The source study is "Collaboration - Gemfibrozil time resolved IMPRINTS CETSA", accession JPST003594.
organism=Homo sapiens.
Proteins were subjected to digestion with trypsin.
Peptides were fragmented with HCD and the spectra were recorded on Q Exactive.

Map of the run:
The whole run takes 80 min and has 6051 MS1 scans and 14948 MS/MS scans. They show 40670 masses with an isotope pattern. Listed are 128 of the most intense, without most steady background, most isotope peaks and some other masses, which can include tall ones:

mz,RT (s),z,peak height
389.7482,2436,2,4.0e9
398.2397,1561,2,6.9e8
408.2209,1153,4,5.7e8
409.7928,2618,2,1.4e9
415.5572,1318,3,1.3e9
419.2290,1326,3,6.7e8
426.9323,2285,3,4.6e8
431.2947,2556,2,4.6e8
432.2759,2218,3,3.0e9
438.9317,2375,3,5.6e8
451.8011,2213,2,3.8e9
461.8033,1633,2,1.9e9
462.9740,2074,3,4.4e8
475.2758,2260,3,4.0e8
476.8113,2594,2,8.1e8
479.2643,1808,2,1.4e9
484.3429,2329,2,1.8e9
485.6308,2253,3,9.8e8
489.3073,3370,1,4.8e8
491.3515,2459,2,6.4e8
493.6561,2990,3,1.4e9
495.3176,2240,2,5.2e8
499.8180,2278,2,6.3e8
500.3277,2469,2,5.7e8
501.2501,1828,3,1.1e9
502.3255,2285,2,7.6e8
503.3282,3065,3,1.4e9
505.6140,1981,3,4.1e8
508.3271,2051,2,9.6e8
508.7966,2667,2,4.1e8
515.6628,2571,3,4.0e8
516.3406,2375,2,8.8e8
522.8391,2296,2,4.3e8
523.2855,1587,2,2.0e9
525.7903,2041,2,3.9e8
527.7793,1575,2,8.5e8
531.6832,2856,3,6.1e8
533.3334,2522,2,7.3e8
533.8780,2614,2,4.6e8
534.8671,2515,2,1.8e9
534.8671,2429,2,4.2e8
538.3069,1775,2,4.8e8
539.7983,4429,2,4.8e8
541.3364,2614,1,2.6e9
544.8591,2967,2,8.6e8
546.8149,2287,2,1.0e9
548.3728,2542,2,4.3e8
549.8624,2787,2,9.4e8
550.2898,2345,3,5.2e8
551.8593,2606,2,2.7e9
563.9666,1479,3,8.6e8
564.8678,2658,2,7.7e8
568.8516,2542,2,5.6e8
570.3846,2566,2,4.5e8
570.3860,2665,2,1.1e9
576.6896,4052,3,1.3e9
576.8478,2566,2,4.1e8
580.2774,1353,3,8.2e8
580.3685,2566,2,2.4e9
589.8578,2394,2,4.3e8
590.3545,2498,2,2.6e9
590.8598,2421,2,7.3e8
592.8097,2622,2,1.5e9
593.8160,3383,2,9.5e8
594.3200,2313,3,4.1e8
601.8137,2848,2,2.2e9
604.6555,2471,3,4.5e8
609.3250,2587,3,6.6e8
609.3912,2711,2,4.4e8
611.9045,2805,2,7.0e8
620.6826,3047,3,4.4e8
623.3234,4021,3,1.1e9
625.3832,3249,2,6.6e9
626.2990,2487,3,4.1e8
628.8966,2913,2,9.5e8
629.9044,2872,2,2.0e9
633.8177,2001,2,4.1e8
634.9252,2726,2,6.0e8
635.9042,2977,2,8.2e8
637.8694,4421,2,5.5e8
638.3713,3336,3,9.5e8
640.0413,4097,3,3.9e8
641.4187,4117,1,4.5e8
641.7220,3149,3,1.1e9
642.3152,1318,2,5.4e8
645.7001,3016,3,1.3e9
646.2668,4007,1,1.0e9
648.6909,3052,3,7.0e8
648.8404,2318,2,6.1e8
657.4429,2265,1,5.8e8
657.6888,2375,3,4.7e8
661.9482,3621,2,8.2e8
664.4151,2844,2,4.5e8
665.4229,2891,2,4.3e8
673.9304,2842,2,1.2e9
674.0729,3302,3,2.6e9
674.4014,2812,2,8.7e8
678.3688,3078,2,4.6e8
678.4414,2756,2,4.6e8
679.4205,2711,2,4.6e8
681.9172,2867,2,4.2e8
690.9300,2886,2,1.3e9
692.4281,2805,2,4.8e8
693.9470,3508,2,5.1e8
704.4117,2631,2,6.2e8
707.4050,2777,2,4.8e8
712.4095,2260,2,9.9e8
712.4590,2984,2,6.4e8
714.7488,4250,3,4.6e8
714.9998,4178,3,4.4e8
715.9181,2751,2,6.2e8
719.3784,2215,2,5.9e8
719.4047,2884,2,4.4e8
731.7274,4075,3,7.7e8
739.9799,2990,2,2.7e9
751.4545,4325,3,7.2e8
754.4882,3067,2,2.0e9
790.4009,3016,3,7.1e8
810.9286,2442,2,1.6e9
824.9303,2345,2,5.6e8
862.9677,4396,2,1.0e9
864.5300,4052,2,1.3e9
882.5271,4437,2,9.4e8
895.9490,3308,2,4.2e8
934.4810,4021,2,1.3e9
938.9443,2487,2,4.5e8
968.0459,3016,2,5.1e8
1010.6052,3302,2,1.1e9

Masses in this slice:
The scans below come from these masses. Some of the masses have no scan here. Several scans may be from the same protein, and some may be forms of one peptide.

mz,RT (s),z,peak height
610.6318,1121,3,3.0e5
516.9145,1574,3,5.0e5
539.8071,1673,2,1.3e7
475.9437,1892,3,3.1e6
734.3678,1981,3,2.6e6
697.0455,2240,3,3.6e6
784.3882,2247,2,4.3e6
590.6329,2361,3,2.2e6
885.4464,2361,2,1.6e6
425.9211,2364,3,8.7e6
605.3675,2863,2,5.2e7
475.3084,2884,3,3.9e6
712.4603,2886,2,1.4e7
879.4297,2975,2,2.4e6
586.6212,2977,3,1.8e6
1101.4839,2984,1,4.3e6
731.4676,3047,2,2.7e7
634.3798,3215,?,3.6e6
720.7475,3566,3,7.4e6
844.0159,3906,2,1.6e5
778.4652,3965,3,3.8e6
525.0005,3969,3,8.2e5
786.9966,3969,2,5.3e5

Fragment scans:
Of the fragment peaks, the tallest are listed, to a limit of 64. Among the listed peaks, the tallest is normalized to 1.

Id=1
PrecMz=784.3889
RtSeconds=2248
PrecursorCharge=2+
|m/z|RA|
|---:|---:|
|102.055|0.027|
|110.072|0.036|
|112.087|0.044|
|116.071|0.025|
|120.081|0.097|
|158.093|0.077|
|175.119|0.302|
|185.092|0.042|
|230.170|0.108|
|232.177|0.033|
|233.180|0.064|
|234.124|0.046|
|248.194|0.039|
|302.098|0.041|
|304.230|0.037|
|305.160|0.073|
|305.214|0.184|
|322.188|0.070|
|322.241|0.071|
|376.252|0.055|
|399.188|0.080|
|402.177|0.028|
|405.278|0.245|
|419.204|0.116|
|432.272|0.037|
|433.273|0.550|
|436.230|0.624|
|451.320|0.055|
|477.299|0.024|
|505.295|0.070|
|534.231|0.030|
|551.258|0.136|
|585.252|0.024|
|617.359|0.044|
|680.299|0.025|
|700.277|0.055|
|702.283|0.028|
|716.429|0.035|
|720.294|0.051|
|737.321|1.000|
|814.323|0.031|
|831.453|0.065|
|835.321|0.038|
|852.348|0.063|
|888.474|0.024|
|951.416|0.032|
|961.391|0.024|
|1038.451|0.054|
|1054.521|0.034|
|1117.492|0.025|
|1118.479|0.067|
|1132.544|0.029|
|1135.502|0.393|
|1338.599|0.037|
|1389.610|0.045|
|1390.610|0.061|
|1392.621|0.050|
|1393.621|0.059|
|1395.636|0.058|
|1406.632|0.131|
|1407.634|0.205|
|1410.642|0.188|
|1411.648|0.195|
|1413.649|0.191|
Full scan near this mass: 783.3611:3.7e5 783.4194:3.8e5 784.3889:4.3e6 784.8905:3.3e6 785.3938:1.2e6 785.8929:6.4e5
Peak assignments: y6 (737.321), y3 (436.230), b1 (433.273), y10 (1135.502), y1 (175.119), a1 (405.278), cleaved tag (305.214), y4 (551.258), y3-NH3 (419.204), imm F (120.081), internal PSVD (399.188), y1-NH3 (158.093), y2-NH3 (305.160), y2 (322.188), y10-NH3 (1118.479), b5 (831.453), y7 (852.348), y9 (1038.451), y6-NH3 (720.294), imm R-NH3 (112.087), b3 (617.359), internal PS (185.092), internal DGE (302.098), y7-NH3 (835.321), b4 (716.429), y8 (951.416), y4-NH3 (534.231), b8 (1132.544), imm E (102.055), y10-H2O (1117.492), y5 (680.299), internal PSVDGE (585.252), b6 (888.474)
Leading candidate: [+304.2071]-QPSVDGEDNFR (0.99)

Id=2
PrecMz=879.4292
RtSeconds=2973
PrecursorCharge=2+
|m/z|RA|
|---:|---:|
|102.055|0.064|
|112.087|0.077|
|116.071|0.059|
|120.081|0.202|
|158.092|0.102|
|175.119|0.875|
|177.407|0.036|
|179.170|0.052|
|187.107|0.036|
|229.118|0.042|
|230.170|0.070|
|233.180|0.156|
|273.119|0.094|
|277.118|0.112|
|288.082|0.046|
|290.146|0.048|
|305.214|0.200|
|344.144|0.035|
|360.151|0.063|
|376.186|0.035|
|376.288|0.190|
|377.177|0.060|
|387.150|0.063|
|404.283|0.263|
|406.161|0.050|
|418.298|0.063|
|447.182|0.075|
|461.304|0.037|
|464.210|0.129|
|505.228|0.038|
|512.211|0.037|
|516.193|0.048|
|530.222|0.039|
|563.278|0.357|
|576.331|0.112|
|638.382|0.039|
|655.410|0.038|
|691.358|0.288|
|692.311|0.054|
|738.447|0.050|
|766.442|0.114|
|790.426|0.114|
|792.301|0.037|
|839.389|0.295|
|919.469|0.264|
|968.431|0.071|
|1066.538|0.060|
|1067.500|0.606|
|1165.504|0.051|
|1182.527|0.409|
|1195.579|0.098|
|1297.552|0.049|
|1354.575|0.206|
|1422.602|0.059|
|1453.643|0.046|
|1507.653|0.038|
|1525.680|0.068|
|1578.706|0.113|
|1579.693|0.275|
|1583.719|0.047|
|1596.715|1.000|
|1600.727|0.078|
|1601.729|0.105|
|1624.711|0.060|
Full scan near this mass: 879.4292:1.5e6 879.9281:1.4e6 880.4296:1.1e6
Peak assignments: y1 (175.119), y9 (1067.500), y10 (1182.527), y5 (563.278), y7 (839.389), b4 (691.358), b6 (919.469), b1 (404.283), y12 (1354.575), imm F (120.081), cleaved tag (305.214), a1 (376.288), y4 (464.210), b5 (790.426), internal EF (277.118), b3 (576.331), y1-NH3 (158.092), b8 (1195.579), y2-NH3 (273.119), imm R-NH3 (112.087), y4-NH3 (447.182), y8 (968.431), imm E (102.055), y3-NH3 (360.151), internal GDDV (387.150), y3 (377.177), b7 (1066.538), y10-NH3 (1165.504), internal EFE (406.161), y11 (1297.552), y2 (290.146), internal GDD (288.082), internal VE (229.118), internal VEFE (505.228), b2 (461.304), internal VS (187.107), internal VEF (376.186), internal DVE (344.144)
Leading candidate: [+304.2071]-VGDDVEFEVSSDR (0.99)

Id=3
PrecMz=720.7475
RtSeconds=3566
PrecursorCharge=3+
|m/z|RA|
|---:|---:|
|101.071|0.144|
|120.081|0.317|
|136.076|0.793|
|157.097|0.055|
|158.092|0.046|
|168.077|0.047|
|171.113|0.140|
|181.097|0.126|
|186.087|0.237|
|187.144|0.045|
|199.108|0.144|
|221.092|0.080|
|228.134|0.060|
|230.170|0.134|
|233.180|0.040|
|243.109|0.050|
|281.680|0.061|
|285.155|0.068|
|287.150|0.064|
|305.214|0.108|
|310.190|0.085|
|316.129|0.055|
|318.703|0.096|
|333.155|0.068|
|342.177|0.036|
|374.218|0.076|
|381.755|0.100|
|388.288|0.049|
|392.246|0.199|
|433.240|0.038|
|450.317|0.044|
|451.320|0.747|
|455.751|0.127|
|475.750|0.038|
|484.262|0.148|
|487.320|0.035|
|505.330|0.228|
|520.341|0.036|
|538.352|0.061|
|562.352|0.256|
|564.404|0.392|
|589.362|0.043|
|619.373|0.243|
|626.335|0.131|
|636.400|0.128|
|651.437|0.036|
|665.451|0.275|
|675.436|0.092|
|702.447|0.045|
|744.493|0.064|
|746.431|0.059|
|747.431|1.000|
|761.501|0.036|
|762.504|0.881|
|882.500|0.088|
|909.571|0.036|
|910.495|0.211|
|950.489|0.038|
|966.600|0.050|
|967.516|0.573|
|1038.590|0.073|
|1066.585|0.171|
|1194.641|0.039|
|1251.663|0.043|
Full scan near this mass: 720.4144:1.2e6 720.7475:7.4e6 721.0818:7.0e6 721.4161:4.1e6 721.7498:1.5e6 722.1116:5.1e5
Peak assignments: b5 (747.431), y4 (762.504), imm Y (136.076), y1 (451.320), b7 (967.516), y2 (564.404), imm F (120.081), y3 (665.451), b3 (562.352), b4 (619.373), internal GQ (186.087), b2 (505.330), b6 (910.495), b1 (392.246), b8 (1066.585), imm Q (101.071), internal PT (199.108), internal LG (171.113), internal PT-H2O (181.097), cleaved tag (305.214), y4++ (381.755), a6 (882.500), internal YG (221.092), a8 (1038.590), internal GVQ (285.155), internal QGF (333.155), y4-H2O (744.493), internal VQ (228.134), internal GV (157.097), internal GGQ (243.109), y6 (966.600), internal GQ-CO (158.092), b10 (1251.663), b9 (1194.641), b7-NH3 (950.489), internal GVQG (342.177), y5 (909.571), b2-H2O (487.320)
Leading candidate: [+304.2071]-SLGGQYGVQGFPTIK[+304.2071] (0.99)

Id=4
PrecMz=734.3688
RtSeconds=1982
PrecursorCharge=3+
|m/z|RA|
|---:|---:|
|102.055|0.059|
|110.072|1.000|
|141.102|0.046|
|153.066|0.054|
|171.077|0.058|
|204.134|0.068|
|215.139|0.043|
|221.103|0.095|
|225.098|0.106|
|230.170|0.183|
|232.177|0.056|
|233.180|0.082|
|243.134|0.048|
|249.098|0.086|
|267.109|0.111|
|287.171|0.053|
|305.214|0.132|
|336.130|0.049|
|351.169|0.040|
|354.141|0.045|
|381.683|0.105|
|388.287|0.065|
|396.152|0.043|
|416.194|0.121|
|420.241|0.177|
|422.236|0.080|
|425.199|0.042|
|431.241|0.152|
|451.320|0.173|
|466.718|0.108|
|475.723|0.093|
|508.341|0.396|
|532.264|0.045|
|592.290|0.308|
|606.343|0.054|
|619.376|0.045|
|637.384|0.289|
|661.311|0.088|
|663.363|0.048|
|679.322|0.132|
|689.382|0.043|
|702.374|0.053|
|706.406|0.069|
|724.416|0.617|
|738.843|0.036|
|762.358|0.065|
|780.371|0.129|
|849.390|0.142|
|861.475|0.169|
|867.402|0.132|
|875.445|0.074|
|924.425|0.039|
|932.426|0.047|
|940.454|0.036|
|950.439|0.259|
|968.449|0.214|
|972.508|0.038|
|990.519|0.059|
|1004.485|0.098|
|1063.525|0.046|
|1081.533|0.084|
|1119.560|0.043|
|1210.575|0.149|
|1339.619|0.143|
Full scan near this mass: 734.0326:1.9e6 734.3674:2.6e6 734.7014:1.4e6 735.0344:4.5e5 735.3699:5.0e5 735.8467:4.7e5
Peak assignments: imm H (110.072), y4 (724.416), y2 (508.341), b3 (592.290), y3 (637.384), b7-H2O (950.439), b7 (968.449), b1 (420.241), y1 (451.320), y5 (861.475), y5++ (431.241), b9 (1210.575), b10 (1339.619), b6-H2O (849.390), cleaved tag (305.214), b6 (867.402), b4 (679.322), b5 (780.371), internal EH (267.109), internal HS (225.098), b4-H2O (661.311), internal EH-H2O (249.098), b8 (1081.533), y5-H2O++ (422.236), y4-H2O (706.406), b5-H2O (762.358), imm E (102.055), y6 (990.519), internal EHS-H2O (336.130), internal LE (243.134), b8-H2O (1063.525), internal EHS (354.141), y3-H2O (619.376), internal TL (215.139), internal EEH (396.152), y7 (1119.560), y6-H2O (972.508), a7 (940.454), b11++ (738.843)
Leading candidate: [+304.2071]-DGDSTSTLEEHSEGK[+304.2071] picked at isotope +1 (0.99)

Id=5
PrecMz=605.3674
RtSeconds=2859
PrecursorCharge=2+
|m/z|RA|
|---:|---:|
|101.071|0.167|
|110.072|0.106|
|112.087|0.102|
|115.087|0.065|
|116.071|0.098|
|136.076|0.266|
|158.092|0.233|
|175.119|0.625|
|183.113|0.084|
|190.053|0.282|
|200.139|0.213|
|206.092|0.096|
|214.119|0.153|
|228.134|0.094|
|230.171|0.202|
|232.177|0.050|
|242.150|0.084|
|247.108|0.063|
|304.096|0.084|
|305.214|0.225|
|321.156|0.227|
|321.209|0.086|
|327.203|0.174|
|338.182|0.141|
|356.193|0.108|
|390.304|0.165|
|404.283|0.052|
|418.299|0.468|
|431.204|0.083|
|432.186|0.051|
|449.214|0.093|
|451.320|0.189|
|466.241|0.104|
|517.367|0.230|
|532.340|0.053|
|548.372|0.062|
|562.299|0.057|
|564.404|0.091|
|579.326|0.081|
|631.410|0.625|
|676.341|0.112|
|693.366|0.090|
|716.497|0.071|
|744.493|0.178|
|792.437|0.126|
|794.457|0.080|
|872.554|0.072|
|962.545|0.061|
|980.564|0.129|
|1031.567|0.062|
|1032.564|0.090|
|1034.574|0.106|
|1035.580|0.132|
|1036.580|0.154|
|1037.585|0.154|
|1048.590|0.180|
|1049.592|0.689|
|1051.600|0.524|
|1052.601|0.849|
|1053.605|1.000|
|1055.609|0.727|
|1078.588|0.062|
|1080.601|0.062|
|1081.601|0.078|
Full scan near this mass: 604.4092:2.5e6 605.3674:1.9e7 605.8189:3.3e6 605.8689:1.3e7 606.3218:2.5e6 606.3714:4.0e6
Peak assignments: y1 (175.119), b3 (631.410), b1 (418.299), imm Y (136.076), y1-NH3 (158.092), b2 (517.367), y2-NH3 (321.156), cleaved tag (305.214), b4 (744.493), internal VNL (327.203), imm Q (101.071), a1 (390.304), y2 (338.182), y6 (792.437), y5-NH3 (676.341), internal NLQ (356.193), y3 (466.241), imm R-NH3 (112.087), y3-NH3 (449.214), y5 (693.366), y4 (579.326), b5 (872.554), a4 (716.497), y4-NH3 (562.299)
Leading candidate: [+304.2071]-LVNLQYR (0.99)

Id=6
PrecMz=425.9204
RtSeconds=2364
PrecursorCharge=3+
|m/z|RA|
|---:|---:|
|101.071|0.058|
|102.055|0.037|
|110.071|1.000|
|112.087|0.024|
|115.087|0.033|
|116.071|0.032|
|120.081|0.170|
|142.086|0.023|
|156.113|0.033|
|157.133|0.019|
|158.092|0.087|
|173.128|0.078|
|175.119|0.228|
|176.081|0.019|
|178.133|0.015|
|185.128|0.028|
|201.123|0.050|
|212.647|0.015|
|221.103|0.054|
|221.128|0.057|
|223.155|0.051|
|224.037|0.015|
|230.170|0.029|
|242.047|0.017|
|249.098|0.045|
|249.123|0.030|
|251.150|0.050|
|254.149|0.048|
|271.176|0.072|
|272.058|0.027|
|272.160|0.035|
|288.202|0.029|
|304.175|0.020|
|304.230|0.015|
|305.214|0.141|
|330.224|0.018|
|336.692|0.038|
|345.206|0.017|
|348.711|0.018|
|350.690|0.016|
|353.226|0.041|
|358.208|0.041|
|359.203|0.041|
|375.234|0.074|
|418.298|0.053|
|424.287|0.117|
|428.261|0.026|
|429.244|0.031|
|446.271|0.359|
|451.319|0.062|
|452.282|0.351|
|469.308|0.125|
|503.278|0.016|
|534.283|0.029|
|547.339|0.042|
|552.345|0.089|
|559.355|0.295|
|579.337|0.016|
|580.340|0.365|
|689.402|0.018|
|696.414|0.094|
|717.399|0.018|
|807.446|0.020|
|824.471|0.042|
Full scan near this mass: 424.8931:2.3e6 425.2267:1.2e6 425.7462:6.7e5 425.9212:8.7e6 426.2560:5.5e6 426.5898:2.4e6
Peak assignments: imm H (110.071), b2 (580.340), y4 (446.271), b1 (452.282), y5 (559.355), y1 (175.119), imm F (120.081), cleaved tag (305.214), a1 (424.287), y6 (696.414), a2 (552.345), y1-NH3 (158.092), internal SL-CO (173.128), y3 (375.234), y2-NH3 (271.176), imm Q (101.071), internal HL-CO (223.155), internal SL (201.123), internal HL (251.150), internal LAS-H2O (254.149), y7 (824.471), b3++ (359.203), y3-NH3 (358.208), internal LAS (272.160), y4-NH3 (429.244), y2 (288.202), internal LA (185.128), y4-H2O (428.261), imm R-NH3 (112.087), y7-NH3 (807.446), internal LA-CO (157.133), b3 (717.399), y6++ (348.711), a3 (689.402), b3-NH3++ (350.690)
Leading candidate: [+304.2071]-FQHLASLR (0.99)

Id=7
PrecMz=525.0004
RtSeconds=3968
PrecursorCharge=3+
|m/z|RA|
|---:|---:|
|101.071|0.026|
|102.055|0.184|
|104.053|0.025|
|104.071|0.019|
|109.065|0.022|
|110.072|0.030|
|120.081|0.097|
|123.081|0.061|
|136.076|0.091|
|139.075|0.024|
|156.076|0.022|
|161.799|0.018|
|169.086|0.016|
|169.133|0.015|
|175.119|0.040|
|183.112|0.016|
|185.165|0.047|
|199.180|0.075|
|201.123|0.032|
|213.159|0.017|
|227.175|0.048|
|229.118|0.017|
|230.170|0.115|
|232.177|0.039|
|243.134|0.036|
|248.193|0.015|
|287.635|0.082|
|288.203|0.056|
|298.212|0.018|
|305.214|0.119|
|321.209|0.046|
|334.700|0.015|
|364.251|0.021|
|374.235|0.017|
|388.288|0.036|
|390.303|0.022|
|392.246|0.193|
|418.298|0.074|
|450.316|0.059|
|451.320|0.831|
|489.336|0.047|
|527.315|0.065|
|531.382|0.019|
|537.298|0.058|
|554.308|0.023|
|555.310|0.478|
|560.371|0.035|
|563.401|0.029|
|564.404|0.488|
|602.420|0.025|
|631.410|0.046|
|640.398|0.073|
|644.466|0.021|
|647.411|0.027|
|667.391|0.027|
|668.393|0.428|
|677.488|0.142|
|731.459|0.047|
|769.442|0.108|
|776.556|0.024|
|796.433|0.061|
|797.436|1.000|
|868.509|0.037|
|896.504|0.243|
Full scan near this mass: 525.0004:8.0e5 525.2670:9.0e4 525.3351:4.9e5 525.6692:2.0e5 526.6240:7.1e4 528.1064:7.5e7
Peak assignments: b4 (797.436), y1 (451.320), y2 (564.404), b2 (555.310), b3 (668.393), b5 (896.504), b1 (392.246), imm E (102.055), y3 (677.488), cleaved tag (305.214), a4 (769.442), imm Y (136.076), internal LL-CO (199.180), a3 (640.398), a2 (527.315), b2-H2O (537.298), internal LL (227.175), internal VL-CO (185.165), a5 (868.509), internal LE (243.134), internal EV-CO (201.123), y4 (776.556), a1 (364.251), internal EV (229.118), internal VL (213.159)
Leading candidate: [+304.2071]-SYLEVLLK[+304.2071] (0.99)

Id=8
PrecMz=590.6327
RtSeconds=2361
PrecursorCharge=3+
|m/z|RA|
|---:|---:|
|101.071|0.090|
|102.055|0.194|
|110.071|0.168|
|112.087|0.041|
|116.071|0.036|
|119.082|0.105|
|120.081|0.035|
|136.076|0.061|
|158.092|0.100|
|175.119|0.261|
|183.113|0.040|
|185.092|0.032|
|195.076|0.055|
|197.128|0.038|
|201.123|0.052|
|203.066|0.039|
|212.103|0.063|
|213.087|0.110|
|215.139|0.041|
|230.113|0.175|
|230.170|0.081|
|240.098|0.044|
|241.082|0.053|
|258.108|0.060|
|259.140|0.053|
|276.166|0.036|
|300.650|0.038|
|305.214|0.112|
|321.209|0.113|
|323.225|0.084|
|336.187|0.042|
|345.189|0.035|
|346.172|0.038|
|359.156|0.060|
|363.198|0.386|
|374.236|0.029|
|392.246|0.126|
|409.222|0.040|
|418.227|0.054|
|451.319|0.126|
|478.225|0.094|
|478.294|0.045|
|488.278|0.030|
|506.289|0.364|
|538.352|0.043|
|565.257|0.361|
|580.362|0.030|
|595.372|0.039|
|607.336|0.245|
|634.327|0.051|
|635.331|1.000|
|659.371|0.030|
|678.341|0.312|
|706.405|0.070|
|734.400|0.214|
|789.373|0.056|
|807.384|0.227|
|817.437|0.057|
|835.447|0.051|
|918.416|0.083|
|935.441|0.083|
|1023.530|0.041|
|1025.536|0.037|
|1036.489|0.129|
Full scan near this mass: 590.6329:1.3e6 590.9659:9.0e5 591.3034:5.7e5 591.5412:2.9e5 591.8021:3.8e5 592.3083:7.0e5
Peak assignments: b3 (635.331), y3 (363.198), b2 (506.289), y5 (565.257), y6 (678.341), y1 (175.119), a3 (607.336), y7 (807.384), b4 (734.400), imm E (102.055), internal TQ (230.113), y9 (1036.489), b1 (392.246), cleaved tag (305.214), y1-NH3 (158.092), y4 (478.225), imm Q (101.071), y8 (935.441), y8-NH3 (918.416), a4 (706.405), internal TQ-H2O (212.103), internal QE (258.108), internal TQE (359.156), b5-H2O (817.437), y7-H2O (789.373), y2-NH3 (259.140), internal VT (201.123), b5 (835.447), a2 (478.294), internal QE-H2O (240.098), imm R-NH3 (112.087), internal VT-H2O (183.113), internal SD (203.066), y3-NH3 (346.172), y2 (276.166), y3-H2O (345.189), b2-H2O (488.278)
Leading candidate: [+304.2071]-SNEVTQEISDSTR (0.99)

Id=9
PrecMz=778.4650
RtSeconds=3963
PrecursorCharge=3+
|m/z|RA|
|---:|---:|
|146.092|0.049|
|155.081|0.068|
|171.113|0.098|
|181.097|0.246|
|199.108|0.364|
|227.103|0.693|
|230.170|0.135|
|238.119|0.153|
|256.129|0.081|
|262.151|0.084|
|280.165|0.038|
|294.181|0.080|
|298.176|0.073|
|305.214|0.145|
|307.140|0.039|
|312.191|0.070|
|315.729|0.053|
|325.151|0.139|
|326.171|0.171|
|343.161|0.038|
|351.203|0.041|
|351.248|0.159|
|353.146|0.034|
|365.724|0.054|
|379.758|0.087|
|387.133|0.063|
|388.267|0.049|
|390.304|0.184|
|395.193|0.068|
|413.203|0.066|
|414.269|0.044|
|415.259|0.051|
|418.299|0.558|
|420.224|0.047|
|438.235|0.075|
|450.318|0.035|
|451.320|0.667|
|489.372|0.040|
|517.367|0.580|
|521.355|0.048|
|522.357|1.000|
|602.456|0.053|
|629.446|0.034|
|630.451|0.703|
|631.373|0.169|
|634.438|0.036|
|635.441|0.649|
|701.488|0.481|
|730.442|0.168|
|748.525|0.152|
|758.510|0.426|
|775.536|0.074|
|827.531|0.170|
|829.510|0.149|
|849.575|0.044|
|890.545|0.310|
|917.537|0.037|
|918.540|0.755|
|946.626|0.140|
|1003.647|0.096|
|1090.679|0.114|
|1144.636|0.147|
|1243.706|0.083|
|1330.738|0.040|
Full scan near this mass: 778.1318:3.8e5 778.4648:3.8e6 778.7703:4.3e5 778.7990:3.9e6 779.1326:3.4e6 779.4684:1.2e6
Peak assignments: y2 (522.357), b6 (918.540), b3 (630.451), internal PE (227.103), y1 (451.320), y3 (635.441), b2 (517.367), b1 (418.299), b4 (701.488), b5 (758.510), internal PT (199.108), a6 (890.545), internal PT-H2O (181.097), a1 (390.304), internal PEV (326.171), internal GPT-H2O (238.119), y4 (748.525), b8 (1144.636), cleaved tag (305.214), y6 (946.626), y8 (1090.679), internal PT-CO (171.113), y7 (1003.647), b9 (1243.706), internal GPT (256.129), internal PTL-H2O (294.181), internal PTL (312.191), internal GP (155.081), internal PEVS (413.203), internal C[+57.0215]PE (387.133), a3 (602.456), y5 (849.575), a2 (489.372), b10 (1330.738), internal SGPT (343.161)
Leading candidate: [+304.2071]-IVLAGC[+57.0215]PEVSGPTLLAK[+304.2071] (0.99)

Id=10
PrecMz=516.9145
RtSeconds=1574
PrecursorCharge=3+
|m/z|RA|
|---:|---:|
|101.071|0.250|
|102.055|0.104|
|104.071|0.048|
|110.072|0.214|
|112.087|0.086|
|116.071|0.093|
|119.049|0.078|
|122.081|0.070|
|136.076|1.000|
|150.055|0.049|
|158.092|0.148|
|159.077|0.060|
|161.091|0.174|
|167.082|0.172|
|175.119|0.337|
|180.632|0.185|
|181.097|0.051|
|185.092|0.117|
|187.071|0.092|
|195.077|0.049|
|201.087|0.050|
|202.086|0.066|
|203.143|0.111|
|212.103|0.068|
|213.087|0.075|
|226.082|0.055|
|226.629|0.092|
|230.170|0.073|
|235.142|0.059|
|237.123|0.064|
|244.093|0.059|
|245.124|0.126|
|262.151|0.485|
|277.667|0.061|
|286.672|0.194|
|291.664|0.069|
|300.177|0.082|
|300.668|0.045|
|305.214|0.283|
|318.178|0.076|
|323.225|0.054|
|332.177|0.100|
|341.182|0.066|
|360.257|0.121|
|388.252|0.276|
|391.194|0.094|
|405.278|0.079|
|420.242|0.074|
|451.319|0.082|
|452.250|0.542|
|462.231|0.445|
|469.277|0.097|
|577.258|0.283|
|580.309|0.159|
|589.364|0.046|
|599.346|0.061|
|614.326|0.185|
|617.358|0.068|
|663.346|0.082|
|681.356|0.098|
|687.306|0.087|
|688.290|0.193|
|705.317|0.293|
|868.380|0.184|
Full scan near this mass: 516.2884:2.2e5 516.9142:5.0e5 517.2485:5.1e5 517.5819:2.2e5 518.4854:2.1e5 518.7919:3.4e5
Peak assignments: imm Y (136.076), b1 (452.250), y2 (262.151), y4 (462.231), y1 (175.119), y6 (705.317), cleaved tag (305.214), y5 (577.258), imm Q (101.071), y6-NH3 (688.290), y7 (868.380), b2 (580.309), y1-NH3 (158.092), y2-NH3 (245.124), imm E (102.055), b3 (681.356), y3 (391.194), internal DA (187.071), y6-H2O (687.306), imm R-NH3 (112.087), b3-H2O (663.346), b3-CH4SO (617.358), internal DA-CO (159.077), internal QD (244.093), internal AE (201.087)
Leading candidate: [+304.2071]-M[+15.9949]QTYQDAESR (0.99)

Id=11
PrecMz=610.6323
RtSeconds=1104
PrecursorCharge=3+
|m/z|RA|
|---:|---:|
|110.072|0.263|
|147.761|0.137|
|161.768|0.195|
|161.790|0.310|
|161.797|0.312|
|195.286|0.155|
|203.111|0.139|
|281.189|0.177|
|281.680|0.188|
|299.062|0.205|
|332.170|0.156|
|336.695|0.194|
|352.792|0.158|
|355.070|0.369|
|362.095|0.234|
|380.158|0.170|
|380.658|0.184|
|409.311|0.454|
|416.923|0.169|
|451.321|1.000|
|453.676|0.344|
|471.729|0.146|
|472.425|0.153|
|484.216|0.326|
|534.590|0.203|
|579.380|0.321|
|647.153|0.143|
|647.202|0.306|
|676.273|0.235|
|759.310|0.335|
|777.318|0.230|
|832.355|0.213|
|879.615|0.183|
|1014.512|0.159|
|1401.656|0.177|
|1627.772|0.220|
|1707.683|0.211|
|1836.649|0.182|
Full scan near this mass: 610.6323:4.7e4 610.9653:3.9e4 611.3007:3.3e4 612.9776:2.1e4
Peak assignments: nothing assigned
Leading candidate: unidentified

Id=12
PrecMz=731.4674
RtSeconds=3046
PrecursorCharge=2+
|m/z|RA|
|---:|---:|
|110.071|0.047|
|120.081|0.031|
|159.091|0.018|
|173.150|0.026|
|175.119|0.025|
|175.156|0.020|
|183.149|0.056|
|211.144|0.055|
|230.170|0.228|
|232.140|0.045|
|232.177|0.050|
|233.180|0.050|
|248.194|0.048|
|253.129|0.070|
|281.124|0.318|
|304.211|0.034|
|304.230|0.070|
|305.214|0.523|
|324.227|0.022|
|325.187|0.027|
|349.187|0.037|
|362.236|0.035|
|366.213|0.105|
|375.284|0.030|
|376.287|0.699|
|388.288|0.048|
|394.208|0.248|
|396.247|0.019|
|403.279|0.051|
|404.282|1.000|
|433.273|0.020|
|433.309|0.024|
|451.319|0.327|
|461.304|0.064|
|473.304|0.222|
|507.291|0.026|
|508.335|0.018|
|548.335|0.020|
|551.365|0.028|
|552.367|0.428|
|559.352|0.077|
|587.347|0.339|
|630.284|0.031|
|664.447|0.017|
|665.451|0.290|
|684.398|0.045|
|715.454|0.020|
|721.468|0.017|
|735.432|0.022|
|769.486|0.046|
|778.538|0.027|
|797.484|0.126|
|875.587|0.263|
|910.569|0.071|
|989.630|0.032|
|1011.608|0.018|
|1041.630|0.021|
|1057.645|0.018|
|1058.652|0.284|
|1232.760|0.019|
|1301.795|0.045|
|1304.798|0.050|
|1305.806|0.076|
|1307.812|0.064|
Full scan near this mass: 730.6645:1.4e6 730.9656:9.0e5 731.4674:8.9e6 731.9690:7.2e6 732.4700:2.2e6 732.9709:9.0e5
Peak assignments: nothing assigned
Leading candidate: no peptide assigned

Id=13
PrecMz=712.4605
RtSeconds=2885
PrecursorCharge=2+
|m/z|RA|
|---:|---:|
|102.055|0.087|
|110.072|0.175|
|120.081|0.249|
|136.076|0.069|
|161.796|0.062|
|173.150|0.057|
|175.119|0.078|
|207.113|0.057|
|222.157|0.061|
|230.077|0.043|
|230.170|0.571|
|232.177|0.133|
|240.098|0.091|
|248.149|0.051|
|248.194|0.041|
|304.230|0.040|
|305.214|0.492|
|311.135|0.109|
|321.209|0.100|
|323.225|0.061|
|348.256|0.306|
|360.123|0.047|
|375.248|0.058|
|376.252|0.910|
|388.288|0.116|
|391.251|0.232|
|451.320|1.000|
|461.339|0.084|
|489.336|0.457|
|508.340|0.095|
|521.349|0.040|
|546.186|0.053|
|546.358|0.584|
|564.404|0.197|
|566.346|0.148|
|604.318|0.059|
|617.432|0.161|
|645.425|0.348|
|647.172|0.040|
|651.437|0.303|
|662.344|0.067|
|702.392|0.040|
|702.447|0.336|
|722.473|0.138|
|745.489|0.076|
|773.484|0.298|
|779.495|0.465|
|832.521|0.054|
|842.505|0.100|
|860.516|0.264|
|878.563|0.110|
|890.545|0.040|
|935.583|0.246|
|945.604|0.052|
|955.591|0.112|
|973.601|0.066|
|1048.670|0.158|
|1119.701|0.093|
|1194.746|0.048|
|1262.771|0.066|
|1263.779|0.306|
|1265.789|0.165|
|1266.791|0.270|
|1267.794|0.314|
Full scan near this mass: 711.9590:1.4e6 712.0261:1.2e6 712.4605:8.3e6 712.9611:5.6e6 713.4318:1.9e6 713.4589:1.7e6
Peak assignments: y1 (451.320), b1 (376.252), b3 (546.358), cleaved tag (305.214), y5 (779.495), b2 (489.336), b4 (645.425), b5 (702.447), a1 (348.256), y3 (651.437), b6 (773.484), b7 (860.516), y7 (935.583), y2 (564.404), a4 (617.432), y8 (1048.670), y4 (722.473), b8-H2O (955.591), y6 (878.563), b7-H2O (842.505), a2 (461.339), a6 (745.489), b8 (973.601), a7 (832.521), a8 (945.604)
Leading candidate: [+304.2071]-ALGVGASIK[+304.2071] (0.99)

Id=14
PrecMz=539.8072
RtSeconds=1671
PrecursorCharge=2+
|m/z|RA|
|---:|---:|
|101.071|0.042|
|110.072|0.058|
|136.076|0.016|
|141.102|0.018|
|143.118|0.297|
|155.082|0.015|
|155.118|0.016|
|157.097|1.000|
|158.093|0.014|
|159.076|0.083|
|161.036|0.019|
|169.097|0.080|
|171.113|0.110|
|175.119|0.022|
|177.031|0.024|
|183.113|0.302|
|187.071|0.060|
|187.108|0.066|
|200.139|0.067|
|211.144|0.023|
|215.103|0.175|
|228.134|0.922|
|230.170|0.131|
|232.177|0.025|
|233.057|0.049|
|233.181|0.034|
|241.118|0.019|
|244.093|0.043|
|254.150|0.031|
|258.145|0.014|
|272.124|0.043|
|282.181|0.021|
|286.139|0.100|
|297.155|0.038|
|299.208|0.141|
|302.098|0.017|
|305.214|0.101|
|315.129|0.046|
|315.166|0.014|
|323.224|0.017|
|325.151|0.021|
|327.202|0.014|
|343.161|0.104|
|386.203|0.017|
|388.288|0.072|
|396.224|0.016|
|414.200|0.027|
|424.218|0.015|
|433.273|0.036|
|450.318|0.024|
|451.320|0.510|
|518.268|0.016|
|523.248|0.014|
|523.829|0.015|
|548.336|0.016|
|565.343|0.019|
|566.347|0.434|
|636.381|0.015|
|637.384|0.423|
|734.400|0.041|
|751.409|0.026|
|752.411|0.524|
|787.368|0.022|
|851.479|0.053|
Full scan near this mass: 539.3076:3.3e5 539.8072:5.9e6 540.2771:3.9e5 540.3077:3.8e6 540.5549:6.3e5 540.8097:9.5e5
Peak assignments: b2 (157.097), b3 (228.134), y4 (752.411), y1 (451.320), y2 (566.347), y3 (637.384), internal AV-CO (143.118), internal VD (215.103), a4 (299.208), internal AV (171.113), internal GAVD (343.161), cleaved tag (305.214), internal AVD (286.139), internal DA-CO (159.076), a3 (200.139), internal VD-CO (187.108), internal DA (187.071), y5 (851.479), y4-H2O (734.400), internal DAD (302.098), y2-H2O (548.336), b5-H2O (424.218), b4 (327.202)
Leading candidate: VGAVDADK[+304.2071] (0.99)

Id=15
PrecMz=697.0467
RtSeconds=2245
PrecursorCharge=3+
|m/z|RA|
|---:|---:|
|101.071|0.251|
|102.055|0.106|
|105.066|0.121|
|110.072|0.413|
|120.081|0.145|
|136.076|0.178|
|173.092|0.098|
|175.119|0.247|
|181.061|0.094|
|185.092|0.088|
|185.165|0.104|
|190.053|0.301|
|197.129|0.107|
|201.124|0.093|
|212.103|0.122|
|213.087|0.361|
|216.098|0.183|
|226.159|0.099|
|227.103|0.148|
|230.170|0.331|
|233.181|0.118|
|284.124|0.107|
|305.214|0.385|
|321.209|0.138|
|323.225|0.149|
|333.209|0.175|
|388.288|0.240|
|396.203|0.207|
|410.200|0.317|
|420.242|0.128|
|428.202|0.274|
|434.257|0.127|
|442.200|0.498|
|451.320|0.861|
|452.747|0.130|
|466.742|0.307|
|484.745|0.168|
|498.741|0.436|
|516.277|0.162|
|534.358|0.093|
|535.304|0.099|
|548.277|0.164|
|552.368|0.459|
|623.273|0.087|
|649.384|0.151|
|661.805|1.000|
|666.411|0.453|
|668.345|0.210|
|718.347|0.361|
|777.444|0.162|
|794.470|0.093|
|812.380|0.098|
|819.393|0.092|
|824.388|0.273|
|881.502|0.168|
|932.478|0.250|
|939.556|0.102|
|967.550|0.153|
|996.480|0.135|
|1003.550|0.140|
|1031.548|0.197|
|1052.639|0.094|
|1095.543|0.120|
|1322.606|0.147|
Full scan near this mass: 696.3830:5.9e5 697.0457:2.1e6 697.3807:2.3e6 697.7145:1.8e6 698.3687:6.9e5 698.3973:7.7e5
Peak assignments: y1 (451.320), b7++ (442.200), y2 (552.368), y3 (666.411), b8++ (498.741), imm H (110.072), cleaved tag (305.214), b1 (190.053), imm Q (101.071), b8-CH4SO (932.478), b9-CH4SO (1031.548), y5 (881.502), b9++ (548.277), y4-NH3 (777.444), y3-NH3 (649.384), b8 (996.480), b9 (1095.543), y4 (794.470), y2-H2O (534.358), b7-CH4SO (819.393), b5-CH4SO (623.273)
Leading candidate: [+42.0106]-M[+15.9949]M[+15.9949]GHRPVLVLSQNTK[+304.2071] (0.99)

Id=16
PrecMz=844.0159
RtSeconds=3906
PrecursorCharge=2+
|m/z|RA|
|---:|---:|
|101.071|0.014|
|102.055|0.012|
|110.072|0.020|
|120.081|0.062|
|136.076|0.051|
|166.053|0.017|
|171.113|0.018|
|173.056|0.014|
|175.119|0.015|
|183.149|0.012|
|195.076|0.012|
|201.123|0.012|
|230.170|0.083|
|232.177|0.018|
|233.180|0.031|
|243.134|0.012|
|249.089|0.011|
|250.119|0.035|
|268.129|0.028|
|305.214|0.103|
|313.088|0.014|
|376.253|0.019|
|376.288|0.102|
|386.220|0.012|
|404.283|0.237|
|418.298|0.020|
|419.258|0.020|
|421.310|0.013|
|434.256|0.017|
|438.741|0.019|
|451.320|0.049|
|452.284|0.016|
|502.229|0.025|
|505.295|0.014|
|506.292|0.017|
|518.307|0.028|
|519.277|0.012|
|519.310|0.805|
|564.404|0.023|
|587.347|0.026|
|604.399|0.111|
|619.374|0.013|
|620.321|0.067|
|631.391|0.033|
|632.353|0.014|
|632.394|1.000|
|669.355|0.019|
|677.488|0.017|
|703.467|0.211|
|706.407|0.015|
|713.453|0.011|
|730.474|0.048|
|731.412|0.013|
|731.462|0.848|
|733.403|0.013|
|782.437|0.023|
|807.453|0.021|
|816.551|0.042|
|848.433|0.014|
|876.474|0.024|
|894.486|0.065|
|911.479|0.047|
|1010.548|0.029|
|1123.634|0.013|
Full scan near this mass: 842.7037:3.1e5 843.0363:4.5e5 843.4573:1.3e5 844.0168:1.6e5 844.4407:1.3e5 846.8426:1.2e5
Against scan 7, the neutral mass is about 114.04 Da heavier. Shared peaks include that scan's y1, y2 and y3. Shifted by that mass: scan 7's b1 to 506.292 (b2 here), b2 to 669.355 (b3 here), b3 to 782.437 (b4 here), b4 to 911.479 (b5 here), b5 to 1010.548 (b6 here).
Peak assignments: cleaved tag (305.214), imm Y (136.076), y1 (451.320), b5 (911.479), b6 (1010.548), y2 (564.404), b4 (782.437), b1 (419.258), b3 (669.355), y3 (677.488), b2 (506.292), b7 (1123.634), imm E (102.055)
Leading candidate: [+304.2071]-NSYLEVLLK[+304.2071] (0.90)

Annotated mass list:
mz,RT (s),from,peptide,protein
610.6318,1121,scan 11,unlabelled,-
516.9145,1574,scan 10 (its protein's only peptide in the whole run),[+304.2071]-M[+15.9949]QTYQDAESR,NT5DC2 (rests on one peptide)
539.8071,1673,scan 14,VGAVDADK[+304.2071],PDIA6
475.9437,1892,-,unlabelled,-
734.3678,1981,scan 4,[+304.2071]-DGDSTSTLEEHSEGK[+304.2071] picked at isotope +1,HTT
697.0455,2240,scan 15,[+42.0106]-M[+15.9949]M[+15.9949]GHRPVLVLSQNTK[+304.2071],CCT3
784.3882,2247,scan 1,[+304.2071]-QPSVDGEDNFR,LRRC14
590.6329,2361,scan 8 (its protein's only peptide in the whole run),[+304.2071]-SNEVTQEISDSTR,MAP4K3 (rests on one peptide)
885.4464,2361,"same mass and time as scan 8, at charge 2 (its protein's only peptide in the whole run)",[+304.2071]-SNEVTQEISDSTR,MAP4K3 (rests on one peptide)
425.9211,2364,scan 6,[+304.2071]-FQHLASLR,LRRC14
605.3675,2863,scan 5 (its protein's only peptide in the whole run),[+304.2071]-LVNLQYR,CTSA (rests on one peptide)
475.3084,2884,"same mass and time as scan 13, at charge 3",[+304.2071]-ALGVGASIK[+304.2071],HSD17B4
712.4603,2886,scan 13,[+304.2071]-ALGVGASIK[+304.2071],HSD17B4
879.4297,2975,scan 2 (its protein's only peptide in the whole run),[+304.2071]-VGDDVEFEVSSDR,CSDE1 (rests on one peptide)
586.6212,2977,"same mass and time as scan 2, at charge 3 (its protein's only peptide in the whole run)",[+304.2071]-VGDDVEFEVSSDR,CSDE1 (rests on one peptide)
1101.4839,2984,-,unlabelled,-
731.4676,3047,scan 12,unlabelled,-
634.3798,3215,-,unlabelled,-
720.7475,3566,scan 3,[+304.2071]-SLGGQYGVQGFPTIK[+304.2071],PDIA6
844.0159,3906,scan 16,[+304.2071]-NSYLEVLLK[+304.2071],PDIA6
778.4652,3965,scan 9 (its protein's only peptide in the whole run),[+304.2071]-IVLAGC[+57.0215]PEVSGPTLLAK[+304.2071],L3HYPDH (rests on one peptide)
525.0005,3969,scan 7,[+304.2071]-SYLEVLLK[+304.2071],PDIA6
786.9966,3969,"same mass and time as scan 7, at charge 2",[+304.2071]-SYLEVLLK[+304.2071],PDIA6

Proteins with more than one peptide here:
- Scans 1 and 6: 2 peptides of Leucine-rich repeat-containing protein 14 (LRRC14, Q15048). These scans cover residues 247-254 and 264-274 of its 493 residues.
- Scans 3, 7, 14 and 16: 4 peptides of Protein disulfide-isomerase A6 (PDIA6, Q15084). These scans cover residues 78-85, 88-102 and 314-322 of its 440 residues.